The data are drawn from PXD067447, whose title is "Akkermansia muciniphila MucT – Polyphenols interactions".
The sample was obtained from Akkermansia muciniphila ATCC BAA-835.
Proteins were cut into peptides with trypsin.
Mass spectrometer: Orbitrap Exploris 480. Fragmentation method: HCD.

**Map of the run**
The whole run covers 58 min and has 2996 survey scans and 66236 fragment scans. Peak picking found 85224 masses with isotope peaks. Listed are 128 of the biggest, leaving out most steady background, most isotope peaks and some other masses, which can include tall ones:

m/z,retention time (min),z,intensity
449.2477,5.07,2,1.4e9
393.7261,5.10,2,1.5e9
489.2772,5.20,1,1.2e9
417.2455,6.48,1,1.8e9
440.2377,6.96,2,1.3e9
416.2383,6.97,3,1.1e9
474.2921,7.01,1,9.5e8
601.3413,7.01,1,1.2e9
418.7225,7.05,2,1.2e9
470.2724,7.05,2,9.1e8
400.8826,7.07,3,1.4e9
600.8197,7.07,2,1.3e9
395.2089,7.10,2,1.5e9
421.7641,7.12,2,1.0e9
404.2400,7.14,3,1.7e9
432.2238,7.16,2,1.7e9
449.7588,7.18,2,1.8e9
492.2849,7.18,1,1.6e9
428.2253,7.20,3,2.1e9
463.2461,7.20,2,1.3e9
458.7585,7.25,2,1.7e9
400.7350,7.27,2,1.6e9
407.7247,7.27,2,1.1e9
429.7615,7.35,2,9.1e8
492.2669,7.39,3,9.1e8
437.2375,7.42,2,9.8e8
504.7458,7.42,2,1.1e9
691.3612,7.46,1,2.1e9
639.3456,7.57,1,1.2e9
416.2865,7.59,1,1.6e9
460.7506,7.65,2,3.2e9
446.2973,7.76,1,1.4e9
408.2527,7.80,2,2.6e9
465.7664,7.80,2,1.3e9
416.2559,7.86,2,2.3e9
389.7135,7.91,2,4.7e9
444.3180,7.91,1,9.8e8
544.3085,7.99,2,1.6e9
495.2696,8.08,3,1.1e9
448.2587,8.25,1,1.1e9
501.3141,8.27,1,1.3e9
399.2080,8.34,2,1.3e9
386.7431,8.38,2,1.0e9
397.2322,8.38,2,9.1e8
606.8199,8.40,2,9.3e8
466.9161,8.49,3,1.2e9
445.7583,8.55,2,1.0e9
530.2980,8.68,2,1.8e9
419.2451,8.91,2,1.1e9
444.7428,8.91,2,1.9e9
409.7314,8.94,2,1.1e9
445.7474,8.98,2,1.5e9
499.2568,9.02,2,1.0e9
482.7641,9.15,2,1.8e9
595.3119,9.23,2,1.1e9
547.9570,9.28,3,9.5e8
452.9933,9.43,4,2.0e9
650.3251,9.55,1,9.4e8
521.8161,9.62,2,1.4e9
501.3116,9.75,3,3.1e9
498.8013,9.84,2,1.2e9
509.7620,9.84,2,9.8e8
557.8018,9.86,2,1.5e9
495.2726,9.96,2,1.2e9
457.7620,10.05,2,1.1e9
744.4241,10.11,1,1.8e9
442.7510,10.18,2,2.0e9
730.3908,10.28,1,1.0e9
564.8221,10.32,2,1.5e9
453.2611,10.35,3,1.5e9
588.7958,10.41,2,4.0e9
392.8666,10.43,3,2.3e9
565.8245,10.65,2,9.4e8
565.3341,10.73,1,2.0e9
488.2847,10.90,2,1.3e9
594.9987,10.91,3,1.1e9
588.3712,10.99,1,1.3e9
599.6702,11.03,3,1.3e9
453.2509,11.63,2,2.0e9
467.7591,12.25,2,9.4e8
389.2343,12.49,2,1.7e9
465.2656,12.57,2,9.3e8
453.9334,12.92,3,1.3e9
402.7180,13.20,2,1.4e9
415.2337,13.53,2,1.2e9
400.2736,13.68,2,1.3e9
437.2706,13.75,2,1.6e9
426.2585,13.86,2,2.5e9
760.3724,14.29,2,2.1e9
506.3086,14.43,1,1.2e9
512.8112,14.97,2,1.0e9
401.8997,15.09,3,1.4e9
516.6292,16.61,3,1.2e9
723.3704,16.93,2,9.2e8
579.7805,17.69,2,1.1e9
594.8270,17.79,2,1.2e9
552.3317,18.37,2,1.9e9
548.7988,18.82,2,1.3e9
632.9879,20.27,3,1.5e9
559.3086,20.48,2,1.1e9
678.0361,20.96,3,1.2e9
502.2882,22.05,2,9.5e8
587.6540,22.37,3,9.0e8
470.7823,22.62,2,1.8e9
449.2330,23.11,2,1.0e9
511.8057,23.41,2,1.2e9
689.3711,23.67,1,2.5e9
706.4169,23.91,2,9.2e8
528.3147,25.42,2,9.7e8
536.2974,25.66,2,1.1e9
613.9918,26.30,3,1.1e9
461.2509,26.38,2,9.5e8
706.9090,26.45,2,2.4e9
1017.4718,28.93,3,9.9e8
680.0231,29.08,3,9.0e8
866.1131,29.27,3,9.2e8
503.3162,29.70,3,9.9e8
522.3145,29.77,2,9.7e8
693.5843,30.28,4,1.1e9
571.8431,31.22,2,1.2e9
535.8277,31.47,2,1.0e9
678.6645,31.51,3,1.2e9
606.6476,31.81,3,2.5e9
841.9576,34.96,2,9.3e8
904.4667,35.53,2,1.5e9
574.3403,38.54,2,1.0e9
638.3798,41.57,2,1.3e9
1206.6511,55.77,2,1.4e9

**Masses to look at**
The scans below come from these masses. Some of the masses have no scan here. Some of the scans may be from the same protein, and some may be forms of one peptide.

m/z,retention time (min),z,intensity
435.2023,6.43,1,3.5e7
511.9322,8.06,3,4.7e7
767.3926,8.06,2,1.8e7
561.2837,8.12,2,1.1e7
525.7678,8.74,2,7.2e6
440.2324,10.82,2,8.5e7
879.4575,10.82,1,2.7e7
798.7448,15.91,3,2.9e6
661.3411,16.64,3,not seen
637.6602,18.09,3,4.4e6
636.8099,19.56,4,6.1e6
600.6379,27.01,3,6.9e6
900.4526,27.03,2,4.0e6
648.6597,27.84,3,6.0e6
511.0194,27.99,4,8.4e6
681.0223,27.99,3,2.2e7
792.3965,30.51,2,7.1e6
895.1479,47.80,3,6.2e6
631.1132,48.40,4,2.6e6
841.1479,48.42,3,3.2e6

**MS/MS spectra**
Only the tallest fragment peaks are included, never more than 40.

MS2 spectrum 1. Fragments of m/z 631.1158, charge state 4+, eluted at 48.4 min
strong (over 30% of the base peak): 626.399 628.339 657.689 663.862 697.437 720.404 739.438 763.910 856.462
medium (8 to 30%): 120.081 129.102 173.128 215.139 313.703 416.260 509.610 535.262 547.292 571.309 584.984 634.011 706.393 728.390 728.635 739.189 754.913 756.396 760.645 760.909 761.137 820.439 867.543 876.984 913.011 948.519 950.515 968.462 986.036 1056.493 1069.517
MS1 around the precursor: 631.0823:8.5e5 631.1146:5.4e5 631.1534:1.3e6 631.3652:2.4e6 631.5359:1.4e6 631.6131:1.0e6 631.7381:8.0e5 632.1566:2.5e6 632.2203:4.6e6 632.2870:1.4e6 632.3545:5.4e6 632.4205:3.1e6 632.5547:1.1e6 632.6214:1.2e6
Assigned peaks: 416.260 = y3 | 626.399 = y5 | 313.703 = y5^2 | 697.437 = y6 | 867.543 = y8 | 876.984 = y16^2 | 628.339 = b10^2 | 663.862 = b11^2 | 720.404 = b12^2 | 763.910 = b13^2 | 509.610 = b13^3 | 856.462 = b15^2 | 571.309 = b15^3 | 913.011 = b16^2 | 948.519 = b17^2 | 754.913 = b13-H2O^2 | 120.081 = Imm-F
First choice: RLPVFREELDAISQGLAPLLQR, very likely
From: Glycosyl transferase family 8 (Amuc_0939, B2UQN6)

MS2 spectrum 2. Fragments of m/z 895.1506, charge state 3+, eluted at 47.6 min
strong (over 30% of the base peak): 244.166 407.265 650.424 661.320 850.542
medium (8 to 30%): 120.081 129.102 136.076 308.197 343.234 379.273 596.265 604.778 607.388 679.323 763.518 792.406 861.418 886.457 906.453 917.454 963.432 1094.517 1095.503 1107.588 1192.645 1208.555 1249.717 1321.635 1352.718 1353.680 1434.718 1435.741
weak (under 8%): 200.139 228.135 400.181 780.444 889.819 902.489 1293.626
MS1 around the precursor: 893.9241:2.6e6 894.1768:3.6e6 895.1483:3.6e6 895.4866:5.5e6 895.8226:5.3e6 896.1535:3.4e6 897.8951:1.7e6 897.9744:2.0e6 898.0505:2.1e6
Assigned peaks: 244.166 = y2 | 343.234 = y3 | 650.424 = y6 | 763.518 = y7 | 850.542 = y8 | 1249.717 = y12 | 679.323 = b5 | 792.406 = b6 | 906.453 = b7 | 1094.517 = b9 | 1208.555 = b10 | 604.778 = b10^2 | 1321.635 = b11 | 661.320 = b11^2 | 1434.718 = b12 | 917.454 = b16^2 | 129.102 = y1-H2O | 596.265 = b10-NH3^2 | 200.139 = int. IN-CO | 228.135 = int. IN | 308.197 = int. LPP | 400.181 = int. DING | 407.265 = int. PPIV | 120.081 = Imm-F | 136.076 = Imm-Y
First choice: YRFPDINGMNLLGDNISLPPIVPK, near certain
From: Uncharacterized protein (Amuc_1219, B2URF9)

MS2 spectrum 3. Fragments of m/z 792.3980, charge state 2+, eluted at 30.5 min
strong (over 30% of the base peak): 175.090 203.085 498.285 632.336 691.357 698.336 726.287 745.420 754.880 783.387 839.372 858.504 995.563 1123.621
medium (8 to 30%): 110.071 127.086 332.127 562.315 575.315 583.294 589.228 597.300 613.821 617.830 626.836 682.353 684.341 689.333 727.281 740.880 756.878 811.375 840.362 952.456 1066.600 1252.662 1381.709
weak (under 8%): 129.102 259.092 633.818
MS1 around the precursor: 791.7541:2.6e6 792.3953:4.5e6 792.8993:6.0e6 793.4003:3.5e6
Assigned peaks: 575.315 = y5 | 632.336 = y6 | 745.420 = y7 | 858.504 = y8 | 995.563 = y9 | 498.285 = y9^2 | 1066.600 = y10 | 1123.621 = y11 | 562.315 = y11^2 | 1252.662 = y12 | 626.836 = y12^2 | 1381.709 = y13 | 691.357 = y13^2 | 756.878 = y14^2 | 203.085 = b2 | 332.127 = b3 | 589.228 = b6 | 726.287 = b7 | 839.372 = b8 | 952.456 = b9 | 583.294 = b11^2 | 633.818 = b12^2 | 698.336 = b13^2 | 754.880 = b14^2 | 617.830 = y12-H2O^2 | 682.353 = y13-H2O^2 | 689.333 = b13-H2O^2 | 175.090 = a2 | 811.375 = a8 | 783.387 = precursor-H2O^2 | 259.092 = int. EE | 110.071 = Imm-H
First choice: AMEEGAHLLGRTEIG, near certain
From: Polymer-forming cytoskeletal protein (Amuc_1317, B2URQ6)

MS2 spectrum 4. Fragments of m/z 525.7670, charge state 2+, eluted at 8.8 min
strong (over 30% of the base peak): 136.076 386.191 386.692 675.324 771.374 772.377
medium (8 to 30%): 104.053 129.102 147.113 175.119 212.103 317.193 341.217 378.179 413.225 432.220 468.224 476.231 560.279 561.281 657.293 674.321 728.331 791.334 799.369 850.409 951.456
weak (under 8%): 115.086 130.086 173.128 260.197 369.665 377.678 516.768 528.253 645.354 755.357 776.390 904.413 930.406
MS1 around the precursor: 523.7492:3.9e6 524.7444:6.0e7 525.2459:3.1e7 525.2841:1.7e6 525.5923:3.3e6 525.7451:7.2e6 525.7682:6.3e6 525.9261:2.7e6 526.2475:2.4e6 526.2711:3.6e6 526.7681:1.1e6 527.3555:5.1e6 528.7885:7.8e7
Assigned peaks: 147.113 = y1 | 260.197 = y2 | 850.409 = y7 | 951.456 = y8 | 476.231 = y8^2 | 791.334 = b7 | 904.413 = b8 | 129.102 = y1-H2O | 130.086 = y1-NH3 | 173.128 = a2
First choice: VTSDRCELK, very likely
From: Polymer-forming cytoskeletal protein (Amuc_1317, B2URQ6)
Probably mixed in: KLAASSSMAAEDHTR (3+, m/z 525.59): 175.119 = y1 | 413.225 = y3 | 528.253 = y4 | 645.354 = b7 | 657.293 = y5 | 728.331 = y6 | 799.369 = y7 | 930.406 = y8

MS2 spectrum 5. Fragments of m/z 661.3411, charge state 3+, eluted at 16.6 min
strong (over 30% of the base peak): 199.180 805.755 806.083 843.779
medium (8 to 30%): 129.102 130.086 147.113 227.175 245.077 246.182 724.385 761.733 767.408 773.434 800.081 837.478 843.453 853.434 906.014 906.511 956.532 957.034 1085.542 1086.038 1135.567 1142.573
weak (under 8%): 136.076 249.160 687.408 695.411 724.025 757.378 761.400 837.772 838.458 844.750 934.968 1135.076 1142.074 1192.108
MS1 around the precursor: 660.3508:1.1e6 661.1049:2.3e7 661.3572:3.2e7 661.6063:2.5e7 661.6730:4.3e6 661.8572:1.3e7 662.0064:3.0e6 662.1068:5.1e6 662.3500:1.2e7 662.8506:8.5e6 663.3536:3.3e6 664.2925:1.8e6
Assigned peaks: 147.113 = y1 | 853.434 = y15^2 | 934.968 = y16^2 | 129.102 = y1-H2O | 130.086 = y1-NH3 | 249.160 = a2 | 136.076 = Imm-Y
First choice: IYGNVEGKVTSDRC[Propionamide]ELK, long shot
From: Polymer-forming cytoskeletal protein (Amuc_1317, B2URQ6), if the peptide is right

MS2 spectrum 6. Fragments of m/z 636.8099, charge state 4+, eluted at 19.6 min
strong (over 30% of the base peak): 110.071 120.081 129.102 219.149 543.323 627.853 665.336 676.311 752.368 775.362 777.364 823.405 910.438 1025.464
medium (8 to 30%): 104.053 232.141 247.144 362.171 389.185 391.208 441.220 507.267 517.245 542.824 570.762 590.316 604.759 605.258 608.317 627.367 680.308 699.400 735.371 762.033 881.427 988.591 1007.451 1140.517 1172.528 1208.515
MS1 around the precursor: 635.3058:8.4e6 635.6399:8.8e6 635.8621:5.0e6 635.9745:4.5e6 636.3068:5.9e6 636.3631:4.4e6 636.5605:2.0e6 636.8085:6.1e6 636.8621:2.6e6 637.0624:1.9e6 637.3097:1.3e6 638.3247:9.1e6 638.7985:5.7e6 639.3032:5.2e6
Assigned peaks: 232.141 = y2 | 517.245 = y6 | 680.308 = y7 | 777.364 = y8 | 389.185 = y8^2 | 1140.517 = y11 | 570.762 = y11^2 | 676.311 = y13^2 | 775.362 = y15^2 | 762.033 = y21^3 | 881.427 = b7 | 441.220 = b7^2 | 1025.464 = y10-H2O | 104.053 = Imm-M | 110.071 = Imm-H
First choice: MKNQEIHLPTPNPEHPYGGGNGR picked at isotope +1, very likely
From: Uncharacterized protein (Amuc_1219, B2URF9)

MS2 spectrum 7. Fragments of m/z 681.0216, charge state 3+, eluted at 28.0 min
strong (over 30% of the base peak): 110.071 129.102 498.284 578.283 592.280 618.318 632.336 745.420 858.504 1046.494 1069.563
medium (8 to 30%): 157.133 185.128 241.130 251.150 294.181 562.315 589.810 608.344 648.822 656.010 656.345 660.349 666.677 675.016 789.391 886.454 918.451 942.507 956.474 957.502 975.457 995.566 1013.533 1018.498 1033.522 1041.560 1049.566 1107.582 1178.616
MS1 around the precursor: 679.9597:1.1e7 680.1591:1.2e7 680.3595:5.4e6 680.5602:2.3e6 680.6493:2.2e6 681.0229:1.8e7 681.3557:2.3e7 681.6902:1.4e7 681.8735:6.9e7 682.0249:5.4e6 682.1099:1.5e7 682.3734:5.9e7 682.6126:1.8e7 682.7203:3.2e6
Compared with scan 3, this peptide measures about 457.26 Da heavier. The peaks in common include scan 3's y6, y7, y8, y9, y9^2 and y11^2. Moved by the same mass: scan 3's b2 to 660.349 (b6 here), b3 to 789.391 (b7 here), b6 to 1046.494 (b10 here).
Assigned peaks: 632.336 = y6 | 745.420 = y7 | 858.504 = y8 | 995.566 = y9 | 498.284 = y9^2 | 562.315 = y11^2 | 660.349 = b6 | 789.391 = b7 | 975.457 = b9 | 1046.494 = b10 | 592.280 = b11^2 | 648.822 = b12^2 | 1049.566 = y10-NH3 | 618.318 = y12-NH3^2 | 241.130 = b2-NH3 | 1018.498 = a10 | 675.016 = precursor-H2O^3 | 251.150 = int. HL | 110.071 = Imm-H
First choice: TRSLAMEEGAHLLGRTEIG, very likely
From: Polymer-forming cytoskeletal protein (Amuc_1317, B2URQ6)
Probably mixed in: ALADAARETGLKF (2+, m/z 681.87): 185.128 = b2 | 294.181 = y2 | 956.474 = b10 | 1069.563 = b11 | 1107.582 = y10 | 1178.616 = y11

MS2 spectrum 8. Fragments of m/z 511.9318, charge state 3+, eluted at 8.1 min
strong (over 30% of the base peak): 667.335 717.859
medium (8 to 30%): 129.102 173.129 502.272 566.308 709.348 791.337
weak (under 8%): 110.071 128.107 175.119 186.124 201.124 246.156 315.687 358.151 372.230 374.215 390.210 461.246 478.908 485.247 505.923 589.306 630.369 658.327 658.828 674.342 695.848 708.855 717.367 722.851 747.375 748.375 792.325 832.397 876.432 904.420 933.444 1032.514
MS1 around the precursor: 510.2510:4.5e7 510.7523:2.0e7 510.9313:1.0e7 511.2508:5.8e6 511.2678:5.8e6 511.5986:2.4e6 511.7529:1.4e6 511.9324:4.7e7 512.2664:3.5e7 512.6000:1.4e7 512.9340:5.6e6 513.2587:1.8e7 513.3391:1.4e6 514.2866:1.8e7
Relative to scan 4, the neutral mass is about 483.25 Da heavier. Shared peaks include that scan's b7 and b8. Shifted by that mass, divided by the ion's charge: that scan's y1 to 630.369 (y5 here), y8^2 to 717.859 (y12^2 here).
Assigned peaks: 175.119 = y1 | 246.156 = y2 | 374.215 = y3 | 502.272 = y4 | 630.369 = y5 | 315.687 = y5^2 | 372.230 = y6^2 | 566.308 = y9^2 | 667.335 = y11^2 | 717.859 = y12^2 | 478.908 = y12^3 | 201.124 = b2 | 791.337 = b7 | 904.420 = b8 | 1032.514 = b9 | 485.247 = y4-NH3 | 658.327 = y11-H2O^2 | 658.828 = y11-NH3^2 | 708.855 = y12-H2O^2 | 709.348 = y12-NH3^2 | 173.129 = a2
First choice: VTSDRCELKQQAR, near certain
From: Polymer-forming cytoskeletal protein (Amuc_1317, B2URQ6)
Probably mixed in: GKYGHIQGTGAAAGSR (3+, m/z 510.93): 186.124 = b2 | 390.210 = y4 | 461.246 = y5 | 589.306 = y7 | 747.375 = y9

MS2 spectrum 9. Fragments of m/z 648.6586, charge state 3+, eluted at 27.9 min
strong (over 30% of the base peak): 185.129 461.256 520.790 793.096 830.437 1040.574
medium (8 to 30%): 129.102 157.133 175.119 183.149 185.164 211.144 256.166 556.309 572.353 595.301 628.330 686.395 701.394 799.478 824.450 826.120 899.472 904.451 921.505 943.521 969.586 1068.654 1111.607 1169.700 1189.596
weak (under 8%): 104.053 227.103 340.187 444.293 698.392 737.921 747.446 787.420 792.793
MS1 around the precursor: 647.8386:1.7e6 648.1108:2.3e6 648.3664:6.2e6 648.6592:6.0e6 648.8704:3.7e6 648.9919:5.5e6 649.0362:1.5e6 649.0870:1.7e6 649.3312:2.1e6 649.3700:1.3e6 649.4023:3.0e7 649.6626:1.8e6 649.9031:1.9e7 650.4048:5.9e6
Assigned peaks: 628.330 = y6 | 824.450 = y8 | 921.505 = y9 | 461.256 = y9^2 | 129.102 = y1-H2O | 104.053 = Imm-M
First choice: MKFPDAMTTPPVPASPEK, toss-up
From: Glycosyl transferase family 8 (Amuc_0939, B2UQN6), if the peptide is right
Probably mixed in: ALAPLEEQGVLR (2+, m/z 648.37): 175.119 = y1 | 185.129 = b2 | 256.166 = b3 | 444.293 = y4 | 572.353 = y5 | 701.394 = y6 | 830.437 = y7 | 943.521 = y8 | 1040.574 = y9 | 1111.607 = y10

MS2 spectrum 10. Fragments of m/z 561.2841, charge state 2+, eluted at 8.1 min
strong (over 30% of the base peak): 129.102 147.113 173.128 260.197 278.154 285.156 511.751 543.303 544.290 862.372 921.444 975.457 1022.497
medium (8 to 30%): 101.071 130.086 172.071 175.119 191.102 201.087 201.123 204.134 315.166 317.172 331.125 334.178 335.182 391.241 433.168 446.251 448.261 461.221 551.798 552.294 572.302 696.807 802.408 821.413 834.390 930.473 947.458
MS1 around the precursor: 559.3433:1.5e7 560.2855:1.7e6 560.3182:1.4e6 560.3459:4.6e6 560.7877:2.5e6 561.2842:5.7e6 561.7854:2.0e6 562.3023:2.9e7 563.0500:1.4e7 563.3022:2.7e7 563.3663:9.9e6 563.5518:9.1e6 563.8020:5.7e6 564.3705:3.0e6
Relative to scan 4, the neutral mass is about 71.03 Da heavier. Shared peaks include that scan's y1 and y2. Moved by the same mass, divided by the ion's charge: scan 4's b7 to 862.372, b8 to 975.457, y7 to 921.444, y8 to 1022.497, y8^2 to 511.751.
Assigned peaks: 147.113 = y1 | 260.197 = y2 | 921.444 = y7 | 461.221 = y7^2 | 1022.497 = y8 | 511.751 = y8^2 | 201.123 = b2 | 862.372 = b7 | 975.457 = b8 | 129.102 = y1-H2O | 130.086 = y1-NH3 | 173.128 = a2 | 947.458 = a8
First choice: VTSDRC[Propionamide]ELK, toss-up
From: Polymer-forming cytoskeletal protein (Amuc_1317, B2URQ6), if the peptide is right

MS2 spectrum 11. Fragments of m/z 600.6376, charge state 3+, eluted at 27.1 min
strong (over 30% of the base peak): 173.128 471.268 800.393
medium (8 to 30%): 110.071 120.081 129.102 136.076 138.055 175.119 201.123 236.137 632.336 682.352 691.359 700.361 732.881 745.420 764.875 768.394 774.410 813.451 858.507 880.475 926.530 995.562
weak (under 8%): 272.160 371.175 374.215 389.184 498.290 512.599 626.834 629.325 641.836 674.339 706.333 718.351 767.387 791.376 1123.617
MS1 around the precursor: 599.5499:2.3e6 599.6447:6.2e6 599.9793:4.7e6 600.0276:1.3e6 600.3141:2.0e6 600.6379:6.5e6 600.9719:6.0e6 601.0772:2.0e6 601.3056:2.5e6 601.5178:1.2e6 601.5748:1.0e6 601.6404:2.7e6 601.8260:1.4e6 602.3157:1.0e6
Compared with scan 3, this peptide measures about 216.11 Da heavier. The peaks in common include that scan's y6, y7, y8, y9, y9^2, y11 and y12^2.
Assigned peaks: 632.336 = y6 | 745.420 = y7 | 858.507 = y8 | 995.562 = y9 | 498.290 = y9^2 | 1123.617 = y11 | 626.834 = y12^2 | 764.875 = y14^2 | 800.393 = y15^2 | 201.123 = b2 | 272.160 = b3 | 732.881 = y14-CH4SO^2 | 768.394 = y15-CH4SO^2 | 173.128 = a2 | 110.071 = Imm-H
First choice: SLAM[Oxidation]EEGAHLLGRTEIG, near certain
From: Polymer-forming cytoskeletal protein (Amuc_1317, B2URQ6)

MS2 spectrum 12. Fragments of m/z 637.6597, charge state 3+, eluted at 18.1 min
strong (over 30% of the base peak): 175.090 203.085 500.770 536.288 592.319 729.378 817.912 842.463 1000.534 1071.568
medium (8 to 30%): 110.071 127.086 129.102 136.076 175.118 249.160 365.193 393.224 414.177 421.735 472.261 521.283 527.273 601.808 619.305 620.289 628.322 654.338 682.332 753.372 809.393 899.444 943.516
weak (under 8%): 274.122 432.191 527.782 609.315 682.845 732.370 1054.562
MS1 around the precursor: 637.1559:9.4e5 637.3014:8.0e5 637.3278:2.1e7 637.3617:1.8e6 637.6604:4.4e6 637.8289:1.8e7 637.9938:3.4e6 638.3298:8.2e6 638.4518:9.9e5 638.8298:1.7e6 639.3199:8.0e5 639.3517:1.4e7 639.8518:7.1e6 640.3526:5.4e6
Assigned peaks: 682.845 = y12^2 | 732.370 = y13^2 | 817.912 = y15^2 | 899.444 = y16^2 | 129.102 = y1-H2O | 609.315 = y11-H2O^2 | 809.393 = y15-NH3^2 | 249.160 = a2 | 136.076 = Imm-Y
First choice: IYGNVEGKVTSDRCELK, very likely
From: Polymer-forming cytoskeletal protein (Amuc_1317, B2URQ6)
Probably mixed in: AMAGTLHAQFAR (2+, m/z 637.33): 175.118 = y1 | 203.085 = b2 | 274.122 = b3 | 393.224 = y3 | 432.191 = b5 | 521.283 = y4 | 592.319 = y5 | 682.332 = b7 | 729.378 = y6 | 753.372 = b8 | 842.463 = y7 | 943.516 = y8 | 1000.534 = y9 | 1071.568 = y10

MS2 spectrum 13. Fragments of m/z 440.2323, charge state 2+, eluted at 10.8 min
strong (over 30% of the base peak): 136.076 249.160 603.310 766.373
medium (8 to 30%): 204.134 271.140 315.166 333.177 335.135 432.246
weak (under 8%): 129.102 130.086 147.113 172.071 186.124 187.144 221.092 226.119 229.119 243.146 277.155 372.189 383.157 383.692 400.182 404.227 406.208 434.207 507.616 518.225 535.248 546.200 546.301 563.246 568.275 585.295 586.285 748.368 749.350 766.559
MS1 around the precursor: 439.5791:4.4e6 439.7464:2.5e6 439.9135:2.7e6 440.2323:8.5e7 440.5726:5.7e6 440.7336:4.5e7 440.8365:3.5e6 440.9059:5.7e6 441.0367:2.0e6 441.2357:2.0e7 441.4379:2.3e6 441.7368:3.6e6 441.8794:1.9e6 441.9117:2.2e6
Assigned peaks: 147.113 = y1 | 204.134 = y2 | 333.177 = y3 | 432.246 = y4 | 603.310 = y6 | 766.373 = y7 | 383.692 = y7^2 | 277.155 = b2 | 129.102 = y1-H2O | 130.086 = y1-NH3 | 186.124 = y2-H2O | 315.166 = y3-H2O | 585.295 = y6-H2O | 586.285 = y6-NH3 | 748.368 = y7-H2O | 749.350 = y7-NH3 | 249.160 = a2 | 172.071 = int. GN | 221.092 = int. YG | 229.119 = int. VE | 271.140 = int. GNV | 335.135 = int. YGN | 400.182 = int. GNVE | 434.207 = int. YGNV | 136.076 = Imm-Y
First choice: IYGNVEGK, near certain
From: Polymer-forming cytoskeletal protein (Amuc_1317, B2URQ6)

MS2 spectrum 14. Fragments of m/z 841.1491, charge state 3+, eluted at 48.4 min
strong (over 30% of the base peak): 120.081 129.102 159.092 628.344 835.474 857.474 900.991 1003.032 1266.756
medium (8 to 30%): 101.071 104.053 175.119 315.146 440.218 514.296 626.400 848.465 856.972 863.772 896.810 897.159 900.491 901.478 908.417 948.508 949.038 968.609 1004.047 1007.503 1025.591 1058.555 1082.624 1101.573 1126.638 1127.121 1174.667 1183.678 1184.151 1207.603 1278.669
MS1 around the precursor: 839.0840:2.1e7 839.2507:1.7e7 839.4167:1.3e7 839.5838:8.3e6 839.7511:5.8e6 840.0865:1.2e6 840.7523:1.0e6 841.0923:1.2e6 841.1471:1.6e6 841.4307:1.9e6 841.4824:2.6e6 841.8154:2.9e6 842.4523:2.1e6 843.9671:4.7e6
Same neutral mass as scan 1, at another charge and at about the same time. Recurring here: that scan's b10^2, b17^2 and y5.
Assigned peaks: 175.119 = y1 | 626.400 = y5 | 1082.624 = y10 | 1266.756 = y12 | 1126.638 = y20^2 | 514.296 = b8^2 | 628.344 = b10^2 | 948.508 = b17^2 | 1174.667 = y21-NH3^2 | 835.474 = precursor-NH3^3 | 101.071 = Imm-Q | 120.081 = Imm-F
First choice: RLPVFREELDAISQGLAPLLQR, very likely
From: Glycosyl transferase family 8 (Amuc_0939, B2UQN6)

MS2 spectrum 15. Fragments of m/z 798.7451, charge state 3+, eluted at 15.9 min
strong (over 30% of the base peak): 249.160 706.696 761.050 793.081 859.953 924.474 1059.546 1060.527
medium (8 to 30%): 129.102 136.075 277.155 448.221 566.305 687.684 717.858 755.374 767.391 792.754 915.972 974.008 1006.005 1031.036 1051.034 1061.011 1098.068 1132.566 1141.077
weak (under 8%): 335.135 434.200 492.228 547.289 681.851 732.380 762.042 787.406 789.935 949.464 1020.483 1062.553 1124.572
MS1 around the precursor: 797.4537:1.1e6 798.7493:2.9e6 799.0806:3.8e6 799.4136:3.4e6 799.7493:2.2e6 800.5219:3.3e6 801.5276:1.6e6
Against scan 12, this peptide measures about 483.26 Da heavier. Moved by the same mass, divided by the ion's charge: that scan's y12^2 to 924.474 (y16^2 here), y13^2 to 974.008 (y17^2 here), y15^2 to 1059.546 (y19^2 here), y16^2 to 1141.077 (y20^2 here).
Assigned peaks: 566.305 = y9^2 | 717.858 = y12^2 | 767.391 = y13^2 | 859.953 = y15^2 | 924.474 = y16^2 | 974.008 = y17^2 | 1031.036 = y18^2 | 687.684 = y18^3 | 1059.546 = y19^2 | 706.696 = y19^3 | 1141.077 = y20^2 | 761.050 = y20^3 | 277.155 = b2 | 448.221 = b4 | 547.289 = b5 | 915.972 = y16-NH3^2 | 1051.034 = y19-NH3^2 | 1132.566 = y20-NH3^2 | 249.160 = a2 | 792.754 = precursor-H2O^3 | 793.081 = precursor-NH3^3 | 335.135 = int. YGN | 434.200 = int. YGNV | 136.075 = Imm-Y
First choice: IYGNVEGKVTSDRCELKQQAR, very likely
From: Polymer-forming cytoskeletal protein (Amuc_1317, B2URQ6)

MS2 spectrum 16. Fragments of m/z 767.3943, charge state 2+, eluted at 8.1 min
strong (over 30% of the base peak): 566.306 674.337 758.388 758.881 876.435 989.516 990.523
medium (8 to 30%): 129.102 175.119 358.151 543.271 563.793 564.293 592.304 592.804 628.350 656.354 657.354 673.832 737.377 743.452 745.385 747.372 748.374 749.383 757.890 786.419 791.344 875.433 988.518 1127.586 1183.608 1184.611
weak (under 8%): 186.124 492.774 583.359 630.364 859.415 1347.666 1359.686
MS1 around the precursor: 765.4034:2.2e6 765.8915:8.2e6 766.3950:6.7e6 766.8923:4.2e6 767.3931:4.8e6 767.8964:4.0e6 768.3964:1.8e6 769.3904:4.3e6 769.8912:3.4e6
Same neutral mass as scan 8, in a different charge state and at about the same time. Recurring here: scan 8's b7, y1, y5 and y9^2.
Assigned peaks: 175.119 = y1 | 630.364 = y5 | 743.452 = y6 | 566.306 = y9^2 | 791.344 = b7 | 1359.686 = b12 | 758.388 = precursor-H2O^2 | 758.881 = precursor-NH3^2
First choice: VTSDRCELKQQAR, very likely
From: Polymer-forming cytoskeletal protein (Amuc_1317, B2URQ6)

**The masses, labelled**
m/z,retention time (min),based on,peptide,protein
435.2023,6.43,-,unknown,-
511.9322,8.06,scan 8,VTSDRCELKQQAR,Polymer-forming cytoskeletal protein (B2URQ6)
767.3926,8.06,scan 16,VTSDRCELKQQAR,Polymer-forming cytoskeletal protein (B2URQ6)
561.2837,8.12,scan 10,VTSDRC[Propionamide]ELK (uncertain),"Polymer-forming cytoskeletal protein (B2URQ6), if the peptide is right"
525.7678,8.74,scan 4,VTSDRCELK,Polymer-forming cytoskeletal protein (B2URQ6)
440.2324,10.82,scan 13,IYGNVEGK,Polymer-forming cytoskeletal protein (B2URQ6)
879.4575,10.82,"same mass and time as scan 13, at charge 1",IYGNVEGK,Polymer-forming cytoskeletal protein (B2URQ6)
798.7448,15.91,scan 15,IYGNVEGKVTSDRCELKQQAR,Polymer-forming cytoskeletal protein (B2URQ6)
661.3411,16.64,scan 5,IYGNVEGKVTSDRC[Propionamide]ELK (only a guess),"Polymer-forming cytoskeletal protein (B2URQ6), if the peptide is right"
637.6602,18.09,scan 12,IYGNVEGKVTSDRCELK,Polymer-forming cytoskeletal protein (B2URQ6)
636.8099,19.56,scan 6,MKNQEIHLPTPNPEHPYGGGNGR picked at isotope +1,Uncharacterized protein (B2URF9)
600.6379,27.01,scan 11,SLAM[Oxidation]EEGAHLLGRTEIG,Polymer-forming cytoskeletal protein (B2URQ6)
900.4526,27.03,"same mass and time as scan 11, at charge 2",SLAM[Oxidation]EEGAHLLGRTEIG,Polymer-forming cytoskeletal protein (B2URQ6)
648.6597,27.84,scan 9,MKFPDAMTTPPVPASPEK (uncertain),"Glycosyl transferase family 8 (B2UQN6), if the peptide is right"
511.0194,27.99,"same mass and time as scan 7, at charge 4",TRSLAMEEGAHLLGRTEIG,Polymer-forming cytoskeletal protein (B2URQ6)
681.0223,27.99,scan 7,TRSLAMEEGAHLLGRTEIG,Polymer-forming cytoskeletal protein (B2URQ6)
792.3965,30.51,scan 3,AMEEGAHLLGRTEIG,Polymer-forming cytoskeletal protein (B2URQ6)
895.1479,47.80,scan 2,YRFPDINGMNLLGDNISLPPIVPK,Uncharacterized protein (B2URF9)
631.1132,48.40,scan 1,RLPVFREELDAISQGLAPLLQR,Glycosyl transferase family 8 (B2UQN6)
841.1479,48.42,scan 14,RLPVFREELDAISQGLAPLLQR,Glycosyl transferase family 8 (B2UQN6)

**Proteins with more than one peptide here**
- Scans 2 and 6: 2 peptides of Uncharacterized protein (Amuc_1219, B2URF9). These scans cover residues 1-47 of its 187 residues.
- Scans 3, 4, 7, 8, 11, 12, 13, 15 and 16: 8 peptides of Polymer-forming cytoskeletal protein (Amuc_1317, B2URQ6). These scans cover residues 61-81 and 88-106 of its 106 residues. Scans 5 and 10 may belong here too.